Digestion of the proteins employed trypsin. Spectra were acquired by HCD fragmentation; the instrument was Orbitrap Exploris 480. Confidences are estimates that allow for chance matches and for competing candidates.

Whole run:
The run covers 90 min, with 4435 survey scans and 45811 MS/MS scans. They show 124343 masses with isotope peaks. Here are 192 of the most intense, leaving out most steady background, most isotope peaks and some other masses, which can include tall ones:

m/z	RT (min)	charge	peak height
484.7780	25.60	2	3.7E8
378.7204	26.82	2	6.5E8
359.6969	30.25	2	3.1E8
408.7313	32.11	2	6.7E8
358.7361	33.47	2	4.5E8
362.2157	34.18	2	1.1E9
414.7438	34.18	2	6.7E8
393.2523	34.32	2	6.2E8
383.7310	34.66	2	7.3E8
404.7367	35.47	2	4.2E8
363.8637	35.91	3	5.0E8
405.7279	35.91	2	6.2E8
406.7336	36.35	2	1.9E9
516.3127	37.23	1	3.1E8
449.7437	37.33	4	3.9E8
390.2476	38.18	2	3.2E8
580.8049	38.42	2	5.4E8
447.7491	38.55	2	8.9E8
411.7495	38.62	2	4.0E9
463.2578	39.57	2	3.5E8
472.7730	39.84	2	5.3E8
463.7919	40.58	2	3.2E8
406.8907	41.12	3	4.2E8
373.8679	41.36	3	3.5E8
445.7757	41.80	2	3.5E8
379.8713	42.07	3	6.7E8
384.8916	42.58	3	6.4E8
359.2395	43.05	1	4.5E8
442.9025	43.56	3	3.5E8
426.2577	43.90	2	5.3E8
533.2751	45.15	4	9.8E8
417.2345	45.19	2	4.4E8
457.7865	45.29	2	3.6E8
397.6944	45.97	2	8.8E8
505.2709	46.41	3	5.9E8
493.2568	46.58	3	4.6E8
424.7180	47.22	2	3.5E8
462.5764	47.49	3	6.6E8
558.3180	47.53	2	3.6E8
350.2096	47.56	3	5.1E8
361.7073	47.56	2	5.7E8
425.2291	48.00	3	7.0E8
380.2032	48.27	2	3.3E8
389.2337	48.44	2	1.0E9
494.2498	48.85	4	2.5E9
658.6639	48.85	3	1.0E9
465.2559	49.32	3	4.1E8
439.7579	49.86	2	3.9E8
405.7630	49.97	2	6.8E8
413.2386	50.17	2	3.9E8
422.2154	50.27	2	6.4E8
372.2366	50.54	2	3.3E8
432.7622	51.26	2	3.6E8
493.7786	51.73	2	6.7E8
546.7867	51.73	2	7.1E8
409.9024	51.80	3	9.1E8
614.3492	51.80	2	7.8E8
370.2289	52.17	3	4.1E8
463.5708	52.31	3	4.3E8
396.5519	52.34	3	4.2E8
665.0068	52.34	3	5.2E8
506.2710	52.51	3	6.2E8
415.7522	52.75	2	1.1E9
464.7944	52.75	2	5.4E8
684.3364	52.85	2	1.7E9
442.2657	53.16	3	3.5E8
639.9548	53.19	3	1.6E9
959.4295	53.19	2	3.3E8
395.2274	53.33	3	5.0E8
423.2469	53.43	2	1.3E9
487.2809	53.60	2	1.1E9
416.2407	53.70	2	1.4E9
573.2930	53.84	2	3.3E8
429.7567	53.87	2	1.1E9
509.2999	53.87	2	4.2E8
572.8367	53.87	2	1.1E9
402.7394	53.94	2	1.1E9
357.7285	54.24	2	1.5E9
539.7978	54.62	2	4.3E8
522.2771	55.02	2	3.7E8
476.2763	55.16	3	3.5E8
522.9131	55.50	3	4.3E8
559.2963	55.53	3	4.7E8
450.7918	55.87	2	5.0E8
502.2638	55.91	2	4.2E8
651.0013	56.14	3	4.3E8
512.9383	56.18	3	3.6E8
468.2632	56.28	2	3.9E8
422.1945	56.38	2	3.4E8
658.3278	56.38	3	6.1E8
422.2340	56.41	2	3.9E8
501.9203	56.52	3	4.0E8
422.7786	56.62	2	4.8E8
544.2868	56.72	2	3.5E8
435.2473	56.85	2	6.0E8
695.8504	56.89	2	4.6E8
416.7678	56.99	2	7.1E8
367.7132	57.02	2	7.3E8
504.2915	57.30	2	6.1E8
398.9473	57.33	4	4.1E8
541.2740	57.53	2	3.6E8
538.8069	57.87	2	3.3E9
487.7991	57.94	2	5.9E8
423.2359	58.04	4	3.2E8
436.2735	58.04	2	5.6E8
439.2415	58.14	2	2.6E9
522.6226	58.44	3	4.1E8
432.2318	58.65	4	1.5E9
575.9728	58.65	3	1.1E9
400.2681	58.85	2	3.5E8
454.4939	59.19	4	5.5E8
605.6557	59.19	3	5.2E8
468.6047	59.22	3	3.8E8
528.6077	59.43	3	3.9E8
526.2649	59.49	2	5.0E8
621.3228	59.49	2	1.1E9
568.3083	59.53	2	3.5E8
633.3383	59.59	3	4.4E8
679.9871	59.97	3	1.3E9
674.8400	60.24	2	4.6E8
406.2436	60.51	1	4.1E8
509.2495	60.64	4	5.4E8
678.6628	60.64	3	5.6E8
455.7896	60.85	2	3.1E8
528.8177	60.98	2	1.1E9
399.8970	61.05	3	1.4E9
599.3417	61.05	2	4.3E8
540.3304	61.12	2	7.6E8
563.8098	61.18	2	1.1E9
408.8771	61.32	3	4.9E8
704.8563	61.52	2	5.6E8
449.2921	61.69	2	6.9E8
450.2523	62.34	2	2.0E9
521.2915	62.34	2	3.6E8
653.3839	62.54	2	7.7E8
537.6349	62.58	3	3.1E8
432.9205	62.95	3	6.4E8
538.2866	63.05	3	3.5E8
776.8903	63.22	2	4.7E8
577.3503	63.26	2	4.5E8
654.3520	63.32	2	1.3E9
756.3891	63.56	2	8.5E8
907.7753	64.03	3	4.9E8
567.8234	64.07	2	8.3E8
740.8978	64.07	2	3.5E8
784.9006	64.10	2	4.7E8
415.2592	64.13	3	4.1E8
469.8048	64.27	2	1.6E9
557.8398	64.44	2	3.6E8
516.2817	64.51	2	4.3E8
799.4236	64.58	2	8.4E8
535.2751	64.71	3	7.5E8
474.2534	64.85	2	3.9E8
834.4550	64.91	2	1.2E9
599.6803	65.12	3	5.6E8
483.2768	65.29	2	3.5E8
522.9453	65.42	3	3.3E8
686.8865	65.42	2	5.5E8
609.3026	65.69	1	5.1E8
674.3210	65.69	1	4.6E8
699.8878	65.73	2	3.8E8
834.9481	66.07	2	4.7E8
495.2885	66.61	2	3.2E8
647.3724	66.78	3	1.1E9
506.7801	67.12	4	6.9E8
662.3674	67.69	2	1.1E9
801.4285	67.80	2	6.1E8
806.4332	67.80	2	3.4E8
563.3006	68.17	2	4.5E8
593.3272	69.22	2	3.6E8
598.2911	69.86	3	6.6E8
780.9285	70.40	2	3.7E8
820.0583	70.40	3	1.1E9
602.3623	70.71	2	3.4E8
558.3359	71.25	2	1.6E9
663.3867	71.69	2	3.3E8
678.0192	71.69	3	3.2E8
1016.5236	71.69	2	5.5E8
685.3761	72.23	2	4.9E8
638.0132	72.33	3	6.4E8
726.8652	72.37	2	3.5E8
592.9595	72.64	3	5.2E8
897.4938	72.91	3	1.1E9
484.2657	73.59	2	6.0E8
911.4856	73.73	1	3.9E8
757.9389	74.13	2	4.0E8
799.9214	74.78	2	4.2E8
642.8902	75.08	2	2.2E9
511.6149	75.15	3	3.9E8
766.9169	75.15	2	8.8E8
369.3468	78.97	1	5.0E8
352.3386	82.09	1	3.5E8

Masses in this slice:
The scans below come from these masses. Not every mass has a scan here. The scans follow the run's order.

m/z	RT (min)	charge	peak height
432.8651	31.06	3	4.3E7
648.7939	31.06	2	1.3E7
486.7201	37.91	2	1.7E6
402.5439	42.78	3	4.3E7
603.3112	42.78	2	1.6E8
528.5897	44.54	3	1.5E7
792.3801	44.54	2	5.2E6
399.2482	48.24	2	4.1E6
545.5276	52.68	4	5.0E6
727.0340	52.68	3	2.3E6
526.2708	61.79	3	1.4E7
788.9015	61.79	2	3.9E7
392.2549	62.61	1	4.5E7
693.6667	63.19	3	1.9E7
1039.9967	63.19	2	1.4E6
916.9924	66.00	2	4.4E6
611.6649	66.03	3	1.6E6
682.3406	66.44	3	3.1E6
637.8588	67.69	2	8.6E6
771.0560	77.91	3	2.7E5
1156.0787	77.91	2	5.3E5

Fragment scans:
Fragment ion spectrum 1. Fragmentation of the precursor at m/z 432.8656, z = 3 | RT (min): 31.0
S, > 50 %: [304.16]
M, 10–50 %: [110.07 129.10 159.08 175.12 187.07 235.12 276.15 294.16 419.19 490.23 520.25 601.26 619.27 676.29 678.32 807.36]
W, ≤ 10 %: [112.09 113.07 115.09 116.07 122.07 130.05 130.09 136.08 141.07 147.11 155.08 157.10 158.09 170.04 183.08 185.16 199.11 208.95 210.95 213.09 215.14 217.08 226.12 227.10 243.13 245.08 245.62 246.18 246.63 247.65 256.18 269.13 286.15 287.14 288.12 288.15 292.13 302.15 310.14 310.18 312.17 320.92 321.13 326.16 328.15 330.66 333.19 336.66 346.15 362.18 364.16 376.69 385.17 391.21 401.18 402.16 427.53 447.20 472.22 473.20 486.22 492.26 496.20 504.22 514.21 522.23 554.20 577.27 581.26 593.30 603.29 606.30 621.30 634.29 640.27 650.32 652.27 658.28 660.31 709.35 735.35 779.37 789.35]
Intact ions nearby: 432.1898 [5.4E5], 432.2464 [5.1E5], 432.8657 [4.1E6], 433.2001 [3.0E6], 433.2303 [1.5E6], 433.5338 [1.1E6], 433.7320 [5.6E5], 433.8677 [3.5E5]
Assigned peaks:
  110.07 Imm-H
  112.09 Imm-R-NH3
  129.10 a2
  141.07 internal TG-H2O
  157.10 b2
  158.09 y1-NH3
  159.08 internal TG
  175.12 y1
  187.07 internal GE
  199.11 internal PE-CO
  217.08 internal DE-CO
  227.10 internal PE
  235.12 internal HP
  245.08 internal DE
  245.62 y4++
  276.15 b3-H2O
  286.15 y2-H2O
  287.14 y2-NH3
  288.12 internal ETG
  294.16 b3
  302.15 b6-H2O++
  304.16 y2
  310.14 y5++
  328.15 internal PET
  330.66 b7-H2O++
  346.15 internal HPE-H2O
  364.16 internal HPE
  385.17 internal PETG
  391.21 b4
  401.18 y3-H2O
  402.16 y3-NH3
  419.19 y3
  472.22 y4-H2O
  473.20 y4-NH3
  490.23 y4
  514.21 internal PETGE
  520.25 b5
  593.30 a6
  601.26 y5-H2O
  603.29 b6-H2O
  619.27 y5
  621.30 b6
  650.32 a7
  658.28 y6-H2O
  660.31 b7-H2O
  676.29 y6
  678.32 b7
  779.37 a8
  789.35 b8-H2O
  807.36 b8
ID: GVHPETGEADER
Probability: 0.99

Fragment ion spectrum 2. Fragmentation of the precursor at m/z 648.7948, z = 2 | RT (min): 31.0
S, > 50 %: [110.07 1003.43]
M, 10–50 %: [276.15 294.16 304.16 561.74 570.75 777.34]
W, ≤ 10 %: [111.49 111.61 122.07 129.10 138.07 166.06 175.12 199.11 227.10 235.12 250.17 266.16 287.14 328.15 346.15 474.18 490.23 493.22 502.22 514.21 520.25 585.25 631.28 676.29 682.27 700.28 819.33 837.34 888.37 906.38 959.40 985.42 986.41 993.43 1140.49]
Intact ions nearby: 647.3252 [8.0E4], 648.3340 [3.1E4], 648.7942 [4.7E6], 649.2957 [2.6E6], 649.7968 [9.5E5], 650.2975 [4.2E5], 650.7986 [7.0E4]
The same neutral mass as scan 1, in a different charge state and at about the same time. Shared peaks include scan 1's b3, b5, y1, y2, y4 and y6.
Assigned peaks:
  110.07 Imm-H
  129.10 a2
  175.12 y1
  199.11 internal PE-CO
  227.10 internal PE
  235.12 internal HP
  266.16 a3
  276.15 b3-H2O
  287.14 y2-NH3
  294.16 b3
  304.16 y2
  328.15 internal PET
  490.23 y4
  493.22 y9-H2O++
  502.22 y9++
  514.21 internal PETGE
  520.25 b5
  561.74 b11++
  570.75 y10++
  585.25 internal PETGEA
  676.29 y6
  777.34 y7
  888.37 y8-H2O
  906.38 y8
  985.42 y9-H2O
  986.41 y9-NH3
  993.43 b10
  1003.43 y9
  1140.49 y10
ID: GVHPETGEADER
Probability: 0.99

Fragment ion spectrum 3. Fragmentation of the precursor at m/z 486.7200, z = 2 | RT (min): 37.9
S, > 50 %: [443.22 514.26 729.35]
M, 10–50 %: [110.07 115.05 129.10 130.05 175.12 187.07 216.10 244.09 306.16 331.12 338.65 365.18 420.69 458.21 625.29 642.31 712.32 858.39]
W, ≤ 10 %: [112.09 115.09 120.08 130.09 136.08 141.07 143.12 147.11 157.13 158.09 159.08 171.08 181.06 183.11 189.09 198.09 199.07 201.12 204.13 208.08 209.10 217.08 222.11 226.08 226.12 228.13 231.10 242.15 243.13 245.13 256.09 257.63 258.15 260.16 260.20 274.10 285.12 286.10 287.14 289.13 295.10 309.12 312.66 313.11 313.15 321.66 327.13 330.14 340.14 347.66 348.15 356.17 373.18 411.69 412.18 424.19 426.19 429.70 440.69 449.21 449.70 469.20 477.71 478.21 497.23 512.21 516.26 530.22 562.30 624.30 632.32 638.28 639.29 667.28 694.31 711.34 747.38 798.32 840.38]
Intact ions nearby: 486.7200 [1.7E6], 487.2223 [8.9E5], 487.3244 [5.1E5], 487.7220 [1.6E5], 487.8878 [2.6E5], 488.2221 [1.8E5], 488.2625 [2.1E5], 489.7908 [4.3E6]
Assigned peaks:
  110.07 Imm-H
  112.09 Imm-R-NH3
  115.05 b2
  158.09 y1-NH3
  159.08 internal GE-CO
  175.12 y1
  187.07 internal GE
  189.09 internal ES-CO
  199.07 internal ES-H2O
  209.10 internal AH
  216.10 a3
  217.08 internal ES
  226.08 b3-H2O
  244.09 b3
  256.09 internal GES-H2O
  257.63 y4++
  274.10 internal GES
  287.14 internal SQA
  289.13 y2-NH3
  306.16 y2
  313.11 b4-H2O
  313.15 y5-NH3++
  321.66 y5++
  331.12 b4
  340.14 internal AHM
  356.17 y6-H2O++
  365.18 y6++
  420.69 y7-H2O++
  424.19 internal SQAH
  426.19 y3-NH3
  429.70 y7++
  443.22 y3
  449.21 y8-H2O++
  449.70 y8-NH3++
  458.21 y8++
  477.71 precursor-H2O++
  478.21 precursor-NH3++
  497.23 y4-NH3
  512.21 b6-H2O
  514.26 y4
  530.22 b6
  625.29 y5-NH3
  639.29 a7
  642.31 y5
  667.28 b7
  711.34 y6-H2O
  712.32 y6-NH3
  729.35 y6
  798.32 b8
  840.38 y7-H2O
  858.39 y7
ID: GGESQAHMR
Probability: 0.99

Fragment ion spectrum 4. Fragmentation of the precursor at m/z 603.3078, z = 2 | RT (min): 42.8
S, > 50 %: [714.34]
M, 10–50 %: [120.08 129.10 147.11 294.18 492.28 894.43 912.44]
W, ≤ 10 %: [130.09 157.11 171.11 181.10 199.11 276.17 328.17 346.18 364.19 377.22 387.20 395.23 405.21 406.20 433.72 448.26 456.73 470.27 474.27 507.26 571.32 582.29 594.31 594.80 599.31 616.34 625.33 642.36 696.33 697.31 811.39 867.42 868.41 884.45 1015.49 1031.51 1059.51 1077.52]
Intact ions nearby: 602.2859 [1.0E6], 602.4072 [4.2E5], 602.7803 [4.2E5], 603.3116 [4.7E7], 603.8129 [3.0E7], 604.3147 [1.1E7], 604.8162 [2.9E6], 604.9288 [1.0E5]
Assigned peaks:
  120.08 Imm-F
  129.10 y1-H2O
  130.09 y1-NH3
  147.11 y1
  171.11 internal PT-CO
  181.10 internal PT-H2O
  199.11 internal PT
  276.17 y2-H2O
  294.18 y2
  328.17 internal PTF-H2O
  346.18 internal PTF
  377.22 y3-H2O
  395.23 y3
  406.20 b7++
  456.73 b8++
  470.27 b4
  474.27 y4-H2O
  492.28 y4
  571.32 a5
  582.29 b5-NH3
  594.31 precursor-H2O++
  594.80 precursor-NH3++
  599.31 b5
  696.33 b6-H2O
  697.31 b6-NH3
  714.34 b6
  811.39 b7
  884.45 a8
  894.43 b8-H2O
  912.44 b8
  1031.51 a9
  1059.51 b9
ID: RLAEEDPTFK
Probability: 0.90

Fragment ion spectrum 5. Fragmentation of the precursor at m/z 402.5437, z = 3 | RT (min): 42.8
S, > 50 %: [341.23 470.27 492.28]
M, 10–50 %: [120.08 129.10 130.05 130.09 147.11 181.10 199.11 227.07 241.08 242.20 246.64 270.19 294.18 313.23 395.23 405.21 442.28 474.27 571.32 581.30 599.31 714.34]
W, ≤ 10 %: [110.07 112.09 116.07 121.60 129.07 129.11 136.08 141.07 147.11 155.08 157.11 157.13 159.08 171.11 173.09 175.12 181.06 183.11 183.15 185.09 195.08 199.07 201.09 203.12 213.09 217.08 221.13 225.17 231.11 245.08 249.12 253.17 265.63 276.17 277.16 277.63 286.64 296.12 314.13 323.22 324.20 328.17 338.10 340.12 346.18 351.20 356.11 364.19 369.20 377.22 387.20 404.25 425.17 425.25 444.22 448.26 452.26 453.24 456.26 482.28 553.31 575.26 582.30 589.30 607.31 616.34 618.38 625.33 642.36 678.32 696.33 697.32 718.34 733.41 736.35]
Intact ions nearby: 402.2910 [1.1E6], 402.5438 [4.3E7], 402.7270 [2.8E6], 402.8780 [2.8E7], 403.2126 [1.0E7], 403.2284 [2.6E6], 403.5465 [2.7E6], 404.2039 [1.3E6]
Same neutral mass as scan 4, at another charge and at about the same time. Shared peaks include scan 4's b4, b5, b6, y1, y2, y3 and y4.
Assigned peaks:
  112.09 Imm-R-NH3
  120.08 Imm-F
  129.10 y1-H2O
  129.11 a1
  130.09 y1-NH3
  147.11 y1
  171.11 internal PT-CO
  173.09 internal AE-CO
  181.10 internal PT-H2O
  185.09 internal DP-CO
  199.11 internal PT
  201.09 internal AE
  213.09 internal DP
  217.08 internal ED-CO
  221.13 internal TF-CO
  227.07 internal ED-H2O
  231.11 internal TF-H2O
  242.20 a2
  245.08 internal ED
  246.64 y4++
  249.12 internal TF
  253.17 b2-NH3
  270.19 b2
  276.17 y2-H2O
  277.16 y2-NH3
  294.18 y2
  296.12 internal DPT-H2O
  313.23 a3
  314.13 internal DPT
  323.22 b3-H2O
  324.20 b3-NH3
  328.17 internal PTF-H2O
  341.23 b3
  346.18 internal PTF
  377.22 y3-H2O
  395.23 y3
  442.28 a4
  452.26 b4-H2O
  453.24 b4-NH3
  470.27 b4
  474.27 y4-H2O
  492.28 y4
  571.32 a5
  581.30 b5-H2O
  589.30 y5-H2O
  599.31 b5
  607.31 y5
  696.33 b6-H2O
  714.34 b6
  718.34 y6-H2O
  736.35 y6
ID: RLAEEDPTFK
Probability: 0.99

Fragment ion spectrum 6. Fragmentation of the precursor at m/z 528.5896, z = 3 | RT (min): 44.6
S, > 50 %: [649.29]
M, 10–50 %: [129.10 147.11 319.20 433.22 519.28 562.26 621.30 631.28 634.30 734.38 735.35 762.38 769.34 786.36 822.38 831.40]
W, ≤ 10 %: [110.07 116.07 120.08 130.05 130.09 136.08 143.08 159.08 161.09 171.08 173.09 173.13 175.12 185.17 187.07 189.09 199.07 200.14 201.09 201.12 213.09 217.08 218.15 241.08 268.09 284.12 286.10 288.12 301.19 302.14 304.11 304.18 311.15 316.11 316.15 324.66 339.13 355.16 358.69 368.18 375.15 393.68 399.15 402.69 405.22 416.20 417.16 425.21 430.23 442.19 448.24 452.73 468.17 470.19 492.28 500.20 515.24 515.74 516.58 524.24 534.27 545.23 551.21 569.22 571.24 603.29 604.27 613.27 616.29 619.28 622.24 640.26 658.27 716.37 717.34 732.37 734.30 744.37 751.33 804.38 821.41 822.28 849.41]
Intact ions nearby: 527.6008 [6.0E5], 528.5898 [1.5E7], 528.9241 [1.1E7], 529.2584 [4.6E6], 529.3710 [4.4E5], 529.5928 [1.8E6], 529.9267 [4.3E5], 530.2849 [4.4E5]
Assigned peaks:
  120.08 Imm-F
  129.10 y1-H2O
  130.09 y1-NH3
  147.11 y1
  159.08 internal DA-CO
  161.09 internal ST-CO
  171.08 internal ST-H2O
  173.09 internal TA
  187.07 internal DA
  189.09 internal ST
  199.07 internal ES-H2O
  200.14 y2-H2O
  201.09 internal AE
  201.12 y2-NH3
  217.08 internal ES
  218.15 y2
  284.12 internal AET-H2O
  286.10 internal STD-H2O
  288.12 internal TDA
  301.19 y3-H2O
  302.14 internal AET
  304.11 internal STD
  304.18 b2
  316.11 internal DAE
  316.15 b5-H2O++
  319.20 y3
  368.18 y7++
  375.15 internal STDA
  402.69 y8-H2O++
  405.22 a3
  417.16 internal TDAE
  425.21 b7++
  430.23 y4-H2O
  433.22 b3
  448.24 y4
  519.28 y5
  524.24 b9-H2O++
  534.27 a4
  545.23 b4-NH3
  562.26 b4
  616.29 y6-H2O
  621.30 a5
  631.28 b5-H2O
  634.30 y6
  649.29 b5
  717.34 y7-H2O
  734.38 a6
  735.35 y7
  744.37 b6-H2O
  762.38 b6
  804.38 y8-H2O
  821.41 a7
  822.38 y8
  831.40 b7-H2O
  849.41 b7
ID: RFEESLSTDAETAK
Probability: 0.99

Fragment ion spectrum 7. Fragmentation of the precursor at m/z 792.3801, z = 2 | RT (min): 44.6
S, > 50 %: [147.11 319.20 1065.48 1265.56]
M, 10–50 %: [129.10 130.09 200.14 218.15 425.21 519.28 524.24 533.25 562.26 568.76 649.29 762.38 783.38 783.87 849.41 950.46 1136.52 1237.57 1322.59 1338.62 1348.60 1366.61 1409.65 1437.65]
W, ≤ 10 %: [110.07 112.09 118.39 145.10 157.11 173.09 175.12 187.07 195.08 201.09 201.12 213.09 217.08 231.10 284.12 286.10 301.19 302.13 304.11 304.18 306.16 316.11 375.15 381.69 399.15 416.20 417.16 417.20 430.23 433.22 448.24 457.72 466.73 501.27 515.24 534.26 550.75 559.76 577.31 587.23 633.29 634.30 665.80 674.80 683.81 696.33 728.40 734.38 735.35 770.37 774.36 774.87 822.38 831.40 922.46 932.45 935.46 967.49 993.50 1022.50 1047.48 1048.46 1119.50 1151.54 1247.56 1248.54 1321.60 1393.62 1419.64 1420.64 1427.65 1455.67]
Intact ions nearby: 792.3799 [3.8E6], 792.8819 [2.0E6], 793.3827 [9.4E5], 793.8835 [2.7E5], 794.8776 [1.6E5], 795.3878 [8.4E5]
The same neutral mass as scan 6, in a different charge state and at about the same time. The peaks in common include scan 6's y1, y2, y3, y4, y5, y6, y7 and y8.
Assigned peaks:
  112.09 Imm-R-NH3
  129.10 y1-H2O
  130.09 y1-NH3
  145.10 internal TA-CO
  147.11 y1
  173.09 internal TA
  187.07 internal DA
  200.14 y2-H2O
  201.09 internal AE
  201.12 y2-NH3
  213.09 internal ET-H2O
  217.08 internal ES
  218.15 y2
  231.10 internal ET
  284.12 internal AET-H2O
  286.10 internal STD-H2O
  301.19 y3-H2O
  302.13 internal AET
  304.11 internal STD
  304.18 b2
  316.11 internal DAE
  319.20 y3
  375.15 internal STDA
  416.20 b7-H2O++
  417.16 internal TDAE
  417.20 internal ESLS
  425.21 b7++
  430.23 y4-H2O
  433.22 b3
  448.24 y4
  466.73 b8-H2O++
  501.27 y5-H2O
  519.28 y5
  524.24 b9-H2O++
  533.25 b9++
  534.26 a4
  559.76 b10-H2O++
  562.26 b4
  568.76 b10++
  633.29 b11++
  634.30 y6
  649.29 b5
  674.80 b12-H2O++
  683.81 b12++
  734.38 a6
  735.35 y7
  762.38 b6
  783.38 precursor-H2O++
  783.87 precursor-NH3++
  822.38 y8
  831.40 b7-H2O
  849.41 b7
  922.46 a8
  932.45 b8-H2O
  935.46 y9
  950.46 b8
  1022.50 y10
  1047.48 b9-H2O
  1048.46 b9-NH3
  1065.48 b9
  1119.50 b10-NH3
  1136.52 b10
  1151.54 y11
  1237.57 a11
  1247.56 b11-H2O
  1248.54 b11-NH3
  1265.56 b11
  1338.62 a12
  1348.60 b12-H2O
  1366.61 b12
  1409.65 y13-H2O
  1419.64 b13-H2O
  1420.64 b13-H2O isotope
  1427.65 y13
  1437.65 b13
ID: RFEESLSTDAETAK
Probability: 0.99

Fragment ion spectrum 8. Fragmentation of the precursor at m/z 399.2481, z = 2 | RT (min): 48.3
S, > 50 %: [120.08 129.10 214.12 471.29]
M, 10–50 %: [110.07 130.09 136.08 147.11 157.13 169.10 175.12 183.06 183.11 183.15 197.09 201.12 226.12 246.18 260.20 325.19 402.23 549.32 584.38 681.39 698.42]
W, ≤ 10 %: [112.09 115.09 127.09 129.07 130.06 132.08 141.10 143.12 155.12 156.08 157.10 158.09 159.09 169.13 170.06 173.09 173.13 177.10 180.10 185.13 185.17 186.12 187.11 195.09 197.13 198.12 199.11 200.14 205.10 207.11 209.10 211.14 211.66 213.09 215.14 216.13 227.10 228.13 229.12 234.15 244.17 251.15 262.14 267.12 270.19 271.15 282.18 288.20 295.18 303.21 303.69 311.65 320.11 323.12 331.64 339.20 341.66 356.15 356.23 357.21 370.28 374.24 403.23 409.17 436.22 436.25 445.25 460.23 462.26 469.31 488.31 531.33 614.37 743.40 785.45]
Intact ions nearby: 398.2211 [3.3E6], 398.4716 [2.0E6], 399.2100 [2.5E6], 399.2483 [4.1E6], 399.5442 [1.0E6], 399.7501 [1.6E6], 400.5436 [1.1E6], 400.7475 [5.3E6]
Assigned peaks:
  129.10 y1-H2O
  130.09 y1-NH3
  147.11 y1
  186.12 a2
  197.09 b2-NH3
  214.12 b2
  246.18 y2
  325.19 internal NIP
  339.20 internal IPQ
  356.23 y3-H2O
  357.21 y3-NH3
  374.24 y3
  471.29 y4
  584.38 y5
  681.39 y6-NH3
  698.42 y6
ID: VNIPQVK
Probability: 0.99

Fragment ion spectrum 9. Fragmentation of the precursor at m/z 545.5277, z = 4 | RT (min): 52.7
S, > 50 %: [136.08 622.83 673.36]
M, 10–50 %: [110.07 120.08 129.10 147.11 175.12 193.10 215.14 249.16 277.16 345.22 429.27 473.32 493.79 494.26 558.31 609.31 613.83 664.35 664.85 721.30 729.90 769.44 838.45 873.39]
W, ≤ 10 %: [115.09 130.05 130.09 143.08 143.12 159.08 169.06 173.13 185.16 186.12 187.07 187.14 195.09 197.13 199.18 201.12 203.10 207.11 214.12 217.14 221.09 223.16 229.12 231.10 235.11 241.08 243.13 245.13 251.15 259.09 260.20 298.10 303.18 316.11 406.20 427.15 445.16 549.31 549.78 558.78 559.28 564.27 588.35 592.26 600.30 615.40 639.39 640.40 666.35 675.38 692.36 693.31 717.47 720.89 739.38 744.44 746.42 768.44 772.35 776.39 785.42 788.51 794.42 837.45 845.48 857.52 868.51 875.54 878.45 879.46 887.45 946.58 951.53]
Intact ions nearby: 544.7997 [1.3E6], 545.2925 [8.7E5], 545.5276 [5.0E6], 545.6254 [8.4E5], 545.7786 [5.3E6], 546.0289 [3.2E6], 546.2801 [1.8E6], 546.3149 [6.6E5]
Assigned peaks:
  129.10 y1-H2O
  130.09 y1-NH3
  136.08 Imm-Y
  147.11 y1
  159.08 internal EG-CO
  169.06 internal EG-H2O
  187.07 internal EG
  187.14 internal LT-CO
  197.13 internal LT-H2O
  203.10 internal TE-CO
  215.14 internal LT
  231.10 internal TE
  241.08 internal EE-H2O
  243.13 internal LE
  249.16 a2
  259.09 internal EE
  277.16 b2
  298.10 internal EGE-H2O
  316.11 internal EGE
  406.20 b3
  429.27 y7++
  445.16 internal EGEE
  473.32 y4
  493.79 y8++
  549.31 y9-H2O++
  558.31 y9++
  564.27 a5
  588.35 y5
  592.26 b5
  613.83 y10-H2O++
  622.83 y10++
  664.35 y11-H2O++
  664.85 y11-NH3++
  673.36 y11++
  693.31 a6
  720.89 y12-H2O++
  721.30 b6
  729.90 y12++
  785.42 y13-H2O++
  794.42 y13++
  873.39 b15-H2O++
  878.45 y15-H2O++
  887.45 y15++
ID: YLEGEELTEEEIRN[+0.9840]GIRK
Probability: 0.98

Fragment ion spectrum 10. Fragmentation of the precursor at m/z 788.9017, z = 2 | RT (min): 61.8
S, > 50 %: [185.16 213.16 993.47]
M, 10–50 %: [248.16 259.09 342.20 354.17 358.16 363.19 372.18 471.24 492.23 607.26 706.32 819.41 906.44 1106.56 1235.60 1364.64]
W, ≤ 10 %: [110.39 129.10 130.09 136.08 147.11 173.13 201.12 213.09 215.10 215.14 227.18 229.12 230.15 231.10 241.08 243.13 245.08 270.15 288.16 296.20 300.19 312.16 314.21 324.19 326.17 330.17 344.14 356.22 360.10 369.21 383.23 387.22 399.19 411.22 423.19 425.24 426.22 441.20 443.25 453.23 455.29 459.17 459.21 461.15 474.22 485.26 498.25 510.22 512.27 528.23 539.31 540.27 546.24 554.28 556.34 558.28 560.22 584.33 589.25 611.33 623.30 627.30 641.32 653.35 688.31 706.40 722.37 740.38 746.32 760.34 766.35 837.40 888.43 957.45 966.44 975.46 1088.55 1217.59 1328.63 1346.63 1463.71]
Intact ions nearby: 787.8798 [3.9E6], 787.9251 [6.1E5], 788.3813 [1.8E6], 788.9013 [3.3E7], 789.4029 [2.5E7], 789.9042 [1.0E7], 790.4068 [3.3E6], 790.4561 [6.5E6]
Assigned peaks:
  129.10 y1-H2O
  130.09 y1-NH3
  147.11 y1
  173.13 internal LS-CO
  185.16 a2
  201.12 internal LS
  213.16 b2
  215.10 internal VD
  215.14 internal EL-CO
  229.12 internal VQ[+0.9840]
  230.15 y2-H2O
  231.10 internal Q[+0.9840]E-CO
  241.08 internal Q[+0.9840]E-H2O
  243.13 internal EL
  245.08 internal DE
  248.16 y2
  259.09 internal Q[+0.9840]E
  270.15 internal LSS-H2O
  288.16 internal LSS
  300.19 internal SIV
  312.16 internal ELS-H2O
  314.21 a3
  324.19 b3-H2O
  330.17 internal ELS
  342.20 b3
  344.14 internal VDE
  354.17 internal Q[+0.9840]EL-H2O
  358.16 internal VQ[+0.9840]E
  360.10 internal DED
  363.19 y3
  372.18 internal Q[+0.9840]EL
  387.22 internal SSIV
  443.25 a4
  453.23 b4-H2O
  459.17 internal VDED
  459.21 internal Q[+0.9840]ELS
  461.15 internal DEDT
  471.24 b4
  474.22 y4-H2O
  492.23 y4
  556.34 a5
  584.33 b5
  589.25 y5-H2O
  607.26 y5
  653.35 b6-H2O
  688.31 y6-H2O
  706.32 y6
  740.38 b7-H2O
  819.41 y7
  888.43 y8-H2O
  906.44 y8
  975.46 y9-H2O
  993.47 y9
  1088.55 y10-H2O
  1106.56 y10
  1217.59 y11-H2O
  1235.60 y11
  1346.63 y12-H2O
  1364.64 y12
  1463.71 y13
ID: LVQ[+0.9840]ELSSIVDEDTK
Probability: 0.99

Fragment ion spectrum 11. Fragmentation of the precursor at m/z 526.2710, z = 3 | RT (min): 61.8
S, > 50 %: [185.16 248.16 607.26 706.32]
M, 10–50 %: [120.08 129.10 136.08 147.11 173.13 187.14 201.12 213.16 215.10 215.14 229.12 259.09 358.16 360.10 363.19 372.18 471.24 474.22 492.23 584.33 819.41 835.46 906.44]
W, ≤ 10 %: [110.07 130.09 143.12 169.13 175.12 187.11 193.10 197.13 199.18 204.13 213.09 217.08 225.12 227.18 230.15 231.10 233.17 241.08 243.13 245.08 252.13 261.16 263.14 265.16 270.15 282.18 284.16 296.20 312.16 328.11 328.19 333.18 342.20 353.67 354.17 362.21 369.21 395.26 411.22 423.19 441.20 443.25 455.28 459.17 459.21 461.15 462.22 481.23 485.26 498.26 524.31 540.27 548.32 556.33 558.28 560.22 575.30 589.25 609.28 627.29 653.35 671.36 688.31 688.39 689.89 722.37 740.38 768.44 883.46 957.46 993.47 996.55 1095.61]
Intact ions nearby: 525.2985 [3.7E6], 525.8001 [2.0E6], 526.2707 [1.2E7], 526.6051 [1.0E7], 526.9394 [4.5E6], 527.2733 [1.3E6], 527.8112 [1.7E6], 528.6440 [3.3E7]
The same neutral mass as scan 10, in a different charge state and at about the same time. The peaks in common include that scan's y2, y3, y4, y5, y6, y7, y8 and y9.
Assigned peaks:
  129.10 y1-H2O
  130.09 y1-NH3
  147.11 y1
  173.13 internal LS-CO
  185.16 a2
  187.11 internal VD-CO
  201.12 internal LS
  213.16 b2
  215.10 internal VD
  215.14 internal EL-CO
  217.08 internal DT
  225.12 internal EL-H2O
  229.12 internal VQ[+0.9840]
  230.15 y2-H2O
  231.10 internal Q[+0.9840]E-CO
  241.08 internal Q[+0.9840]E-H2O
  243.13 internal EL
  245.08 internal DE
  248.16 y2
  259.09 internal Q[+0.9840]E
  328.19 internal IVD
  342.20 b3
  353.67 y6++
  354.17 internal Q[+0.9840]EL-H2O
  358.16 internal VQ[+0.9840]E
  360.10 internal DED
  363.19 y3
  372.18 internal Q[+0.9840]EL
  443.25 a4
  459.17 internal VDED
  459.21 internal Q[+0.9840]ELS
  461.15 internal DEDT
  471.24 b4
  474.22 y4-H2O
  492.23 y4
  556.33 a5
  584.33 b5
  589.25 y5-H2O
  607.26 y5
  653.35 b6-H2O
  671.36 b6
  688.31 y6-H2O
  706.32 y6
  740.38 b7-H2O
  819.41 y7
  906.44 y8
  993.47 y9
ID: LVQ[+0.9840]ELSSIVDEDTK
Probability: 0.99

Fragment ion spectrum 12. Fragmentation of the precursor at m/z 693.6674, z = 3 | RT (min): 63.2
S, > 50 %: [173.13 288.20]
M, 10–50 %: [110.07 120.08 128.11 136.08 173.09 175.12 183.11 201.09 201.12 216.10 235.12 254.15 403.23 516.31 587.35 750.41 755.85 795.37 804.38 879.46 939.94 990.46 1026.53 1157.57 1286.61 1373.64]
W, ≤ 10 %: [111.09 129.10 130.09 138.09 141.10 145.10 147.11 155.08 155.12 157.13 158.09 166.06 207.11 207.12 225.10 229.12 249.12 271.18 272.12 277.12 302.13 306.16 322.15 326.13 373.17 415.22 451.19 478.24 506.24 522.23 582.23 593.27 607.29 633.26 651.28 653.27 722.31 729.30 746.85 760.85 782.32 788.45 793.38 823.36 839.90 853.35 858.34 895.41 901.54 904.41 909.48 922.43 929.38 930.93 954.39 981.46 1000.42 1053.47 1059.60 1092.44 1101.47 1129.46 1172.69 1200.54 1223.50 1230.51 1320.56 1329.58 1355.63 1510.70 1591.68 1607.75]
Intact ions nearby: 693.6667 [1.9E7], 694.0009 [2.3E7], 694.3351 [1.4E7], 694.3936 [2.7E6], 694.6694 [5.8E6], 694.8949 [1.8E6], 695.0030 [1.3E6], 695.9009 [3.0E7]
Assigned peaks:
  110.07 Imm-H
  120.08 Imm-F
  136.08 Imm-Y
  145.10 internal TA-CO
  155.08 internal TA-H2O
  158.09 y1-NH3
  173.09 internal TA
  173.13 a2
  175.12 y1
  183.11 b2-H2O
  201.09 internal AE
  201.12 b2
  207.12 internal PH-CO
  225.10 internal HS
  229.12 internal ID
  235.12 internal PH
  249.12 internal FE-CO
  254.15 b3-H2O
  271.18 y2-NH3
  272.12 internal AEA
  277.12 internal FE
  288.20 y2
  302.13 internal TAE
  306.16 internal APH
  322.15 internal PHS
  373.17 internal TAEA
  403.23 y3
  451.19 internal PHSE
  516.31 y4
  582.23 internal PHSEM
  587.35 y5
  729.30 internal PHSEMF
  746.85 y12-H2O++
  750.41 y6
  755.85 y12++
  793.38 b8
  795.37 y13-H2O++
  804.38 y13++
  839.90 y14++
  879.46 y7
  895.41 y15-H2O++
  904.41 y15++
  922.43 b9
  930.93 y16-H2O++
  939.94 y16++
  981.46 y17-H2O++
  990.46 y17++
  1026.53 y8
  1053.47 b10
  1157.57 y9
  1200.54 b11
  1286.61 y10
  1329.58 b12
  1355.63 y11-H2O
  1373.64 y11
  1510.70 y12
  1607.75 y13
ID: VTAEAPHSEMFEYAIDLR
Probability: 0.99

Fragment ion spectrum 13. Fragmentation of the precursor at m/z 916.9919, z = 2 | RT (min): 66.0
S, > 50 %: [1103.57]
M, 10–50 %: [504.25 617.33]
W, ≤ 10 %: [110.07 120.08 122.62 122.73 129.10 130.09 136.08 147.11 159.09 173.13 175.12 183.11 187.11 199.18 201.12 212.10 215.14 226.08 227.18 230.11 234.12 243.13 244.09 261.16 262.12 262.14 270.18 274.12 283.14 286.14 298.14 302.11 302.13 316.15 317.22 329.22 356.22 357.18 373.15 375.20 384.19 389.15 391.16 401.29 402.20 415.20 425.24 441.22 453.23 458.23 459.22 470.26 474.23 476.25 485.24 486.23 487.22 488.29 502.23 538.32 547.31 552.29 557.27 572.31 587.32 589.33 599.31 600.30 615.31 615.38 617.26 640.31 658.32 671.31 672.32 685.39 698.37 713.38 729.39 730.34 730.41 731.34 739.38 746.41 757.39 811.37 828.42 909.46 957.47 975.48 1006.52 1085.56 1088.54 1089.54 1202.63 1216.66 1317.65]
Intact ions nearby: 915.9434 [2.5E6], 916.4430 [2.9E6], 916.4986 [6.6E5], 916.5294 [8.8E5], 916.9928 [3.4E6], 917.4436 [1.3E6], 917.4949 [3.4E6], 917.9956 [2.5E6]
Assigned peaks:
  120.08 Imm-F
  129.10 y1-H2O
  130.09 y1-NH3
  136.08 Imm-Y
  147.11 y1
  173.13 internal TV-CO
  183.11 internal TV-H2O
  199.18 a2
  201.12 internal TV
  215.14 internal LE-CO
  226.08 internal EN-H2O
  227.18 b2
  234.12 internal NF-CO
  243.13 internal LE
  244.09 internal EN
  261.16 internal FI
  262.12 internal NF
  356.22 b3
  357.18 internal LEN
  373.15 internal ENF-H2O
  375.20 internal NFI
  391.16 internal ENF
  453.23 b4-NH3
  470.26 b4
  486.23 internal PPYQ
  504.25 internal LENF
  547.31 y5
  552.29 y10++
  557.27 internal PPYQA
  589.33 a5
  599.31 b5-H2O
  600.30 b5-NH3
  617.33 b5
  658.32 internal PPYQAT
  713.38 b6-NH3
  730.41 b6
  746.41 y7
  909.46 y8
  1006.52 y9
  1085.56 y10-H2O
  1103.57 y10
  1216.66 y11
ID: ILENFIPPYQATVAEK
Probability: 0.99

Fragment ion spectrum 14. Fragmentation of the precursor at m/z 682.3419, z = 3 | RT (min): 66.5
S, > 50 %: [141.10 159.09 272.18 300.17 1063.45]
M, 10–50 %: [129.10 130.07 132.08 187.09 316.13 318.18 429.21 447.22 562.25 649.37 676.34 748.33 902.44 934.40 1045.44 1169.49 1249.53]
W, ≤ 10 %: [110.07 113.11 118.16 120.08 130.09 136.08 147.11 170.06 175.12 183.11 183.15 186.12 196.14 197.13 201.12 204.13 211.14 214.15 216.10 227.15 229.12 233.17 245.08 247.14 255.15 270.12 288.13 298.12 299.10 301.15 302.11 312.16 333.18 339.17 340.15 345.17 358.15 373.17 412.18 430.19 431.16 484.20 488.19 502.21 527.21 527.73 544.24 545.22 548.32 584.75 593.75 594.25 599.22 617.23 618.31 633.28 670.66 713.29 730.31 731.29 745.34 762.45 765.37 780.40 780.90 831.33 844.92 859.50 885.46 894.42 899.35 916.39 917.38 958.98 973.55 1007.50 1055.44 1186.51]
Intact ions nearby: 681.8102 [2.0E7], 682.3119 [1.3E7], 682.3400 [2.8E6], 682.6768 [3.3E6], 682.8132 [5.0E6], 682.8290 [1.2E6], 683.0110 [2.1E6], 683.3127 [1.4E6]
Assigned peaks:
  136.08 Imm-Y
  159.09 Imm-W
  175.12 y1
  214.15 a2
  255.15 y2-NH3
  339.17 b3-H2O
  340.15 b3-NH3
  431.16 internal DEW
  527.73 b8-H2O++
  544.24 internal LDEW
  548.32 y4
  584.75 b9-H2O++
  633.28 b10-H2O++
  649.37 y5
  676.34 precursor-H2O+++
  762.45 y6
  780.40 y12++
  780.90 y12++ isotope
  844.92 y13++
  859.50 y7
  902.44 y14++
  958.98 y15++
  973.55 y8
  1055.44 b8-NH3
  1169.49 b9-NH3
  1186.51 b9
ID: QLDEWREDNPLTYLPR
Probability: 0.99
Another precursor seems to contribute: IWEWWDENGK (2+), giving y1 147.11, y2 204.13, b2 300.17, y3 318.18, b3 429.21, y4 447.22, y5 562.25, y6 748.33, b6 916.39, y7 934.40, b7 1045.44, y8 1063.45, y9 1249.53

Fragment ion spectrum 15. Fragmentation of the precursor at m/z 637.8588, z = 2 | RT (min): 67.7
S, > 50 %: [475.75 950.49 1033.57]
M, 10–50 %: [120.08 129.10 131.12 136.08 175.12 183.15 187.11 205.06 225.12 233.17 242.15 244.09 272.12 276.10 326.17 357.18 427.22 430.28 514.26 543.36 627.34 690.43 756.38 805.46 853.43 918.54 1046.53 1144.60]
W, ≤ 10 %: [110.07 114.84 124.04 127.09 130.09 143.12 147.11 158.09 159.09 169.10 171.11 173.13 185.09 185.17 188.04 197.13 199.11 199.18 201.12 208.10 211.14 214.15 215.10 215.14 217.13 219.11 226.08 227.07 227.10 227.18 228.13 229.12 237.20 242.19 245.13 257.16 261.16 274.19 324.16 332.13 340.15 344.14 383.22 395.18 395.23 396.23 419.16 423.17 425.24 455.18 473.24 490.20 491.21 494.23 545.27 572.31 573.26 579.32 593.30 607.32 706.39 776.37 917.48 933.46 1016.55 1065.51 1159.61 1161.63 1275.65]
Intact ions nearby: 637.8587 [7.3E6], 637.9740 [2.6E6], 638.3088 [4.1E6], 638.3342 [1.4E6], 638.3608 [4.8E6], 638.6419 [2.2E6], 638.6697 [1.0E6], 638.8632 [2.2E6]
Assigned peaks:
  120.08 Imm-F
  158.09 y1-NH3
  175.12 y1
  214.15 a2
  225.12 b2-NH3
  242.15 b2
  257.16 y2-NH3
  274.19 y2
  340.15 b3-NH3
  344.14 internal DLD
  357.18 b3
  430.28 y4
  543.36 y5
  572.31 y10-H2O++
  690.43 y6
  805.46 y7
  918.54 y8
  1016.55 y9-NH3
  1033.57 y9
  1144.60 y10-NH3
  1161.63 y10
ID: LQDLDFIGVVR
Probability: 0.99

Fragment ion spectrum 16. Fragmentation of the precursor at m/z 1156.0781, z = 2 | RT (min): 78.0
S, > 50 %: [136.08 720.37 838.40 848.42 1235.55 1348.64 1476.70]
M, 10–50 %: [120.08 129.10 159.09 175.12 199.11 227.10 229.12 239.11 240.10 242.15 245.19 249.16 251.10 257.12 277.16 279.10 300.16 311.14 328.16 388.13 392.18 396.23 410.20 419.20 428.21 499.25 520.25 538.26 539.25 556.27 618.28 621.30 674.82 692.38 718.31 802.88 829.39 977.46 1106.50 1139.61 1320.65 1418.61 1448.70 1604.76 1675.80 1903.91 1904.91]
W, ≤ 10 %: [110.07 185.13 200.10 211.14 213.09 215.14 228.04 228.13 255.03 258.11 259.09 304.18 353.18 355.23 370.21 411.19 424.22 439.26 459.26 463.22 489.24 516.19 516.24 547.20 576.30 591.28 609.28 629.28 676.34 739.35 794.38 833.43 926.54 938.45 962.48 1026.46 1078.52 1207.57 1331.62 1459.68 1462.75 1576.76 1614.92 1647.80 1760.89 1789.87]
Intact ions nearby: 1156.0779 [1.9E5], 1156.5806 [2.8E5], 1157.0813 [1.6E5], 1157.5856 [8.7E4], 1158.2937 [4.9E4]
Assigned peaks:
  120.08 Imm-F
  136.08 Imm-Y
  185.13 internal AL
  200.10 internal QA
  228.13 internal VQ
  229.12 internal LD
  240.10 internal QE-H2O
  242.15 internal IQ
  245.19 y2
  249.16 internal YI-CO
  251.10 internal DY-CO
  257.12 internal QQ
  258.11 internal QE
  259.09 internal EE
  277.16 internal YI
  279.10 internal DY
  300.16 internal ALD
  304.18 b2
  328.16 internal QQA
  370.21 internal IQQ
  388.13 internal EEE
  392.18 internal LDY
  419.20 b3
  428.21 internal QALD
  463.22 internal ALDY
  499.25 internal EIQQ
  516.19 internal QEEE
  520.25 b4
  609.28 b10-H2O++
  618.28 b10++
  621.30 b5
  674.82 b11++
  692.38 a6
  720.37 b6
  794.38 b13-NH3++
  802.88 b13++
  829.39 b14-H2O++
  838.40 b14++
  848.42 b7
  977.46 b8
  1078.52 a9
  1106.50 b9
  1207.57 a10
  1235.55 b10
  1320.65 a11
  1331.62 b11-NH3
  1348.64 b11
  1448.70 a12
  1459.68 b12-NH3
  1476.70 b12
  1576.76 a13
  1604.76 b13
  1647.80 a14
  1675.80 b14
  1903.91 b16
  1904.91 b16 isotope
ID: RFDTTVQEEEIQQALDYII
Probability: 0.99

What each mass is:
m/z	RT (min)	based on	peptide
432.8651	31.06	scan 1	GVHPETGEADER
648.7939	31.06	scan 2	GVHPETGEADER
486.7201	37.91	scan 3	GGESQAHMR
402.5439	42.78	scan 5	RLAEEDPTFK
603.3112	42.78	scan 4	RLAEEDPTFK
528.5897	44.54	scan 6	RFEESLSTDAETAK
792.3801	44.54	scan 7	RFEESLSTDAETAK
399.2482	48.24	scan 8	VNIPQVK
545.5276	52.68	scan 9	YLEGEELTEEEIRN[+0.9840]GIRK
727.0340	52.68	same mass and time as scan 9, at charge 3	YLEGEELTEEEIRN[+0.9840]GIRK
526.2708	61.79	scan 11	LVQ[+0.9840]ELSSIVDEDTK
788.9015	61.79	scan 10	LVQ[+0.9840]ELSSIVDEDTK
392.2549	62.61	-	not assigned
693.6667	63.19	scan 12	VTAEAPHSEMFEYAIDLR
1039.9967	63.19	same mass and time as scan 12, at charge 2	VTAEAPHSEMFEYAIDLR
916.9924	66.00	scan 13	ILENFIPPYQATVAEK
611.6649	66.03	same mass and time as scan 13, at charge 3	ILENFIPPYQATVAEK
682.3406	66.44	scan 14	QLDEWREDNPLTYLPR
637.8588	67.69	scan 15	LQDLDFIGVVR
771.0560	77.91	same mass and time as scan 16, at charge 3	RFDTTVQEEEIQQALDYII
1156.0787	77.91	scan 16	RFDTTVQEEEIQQALDYII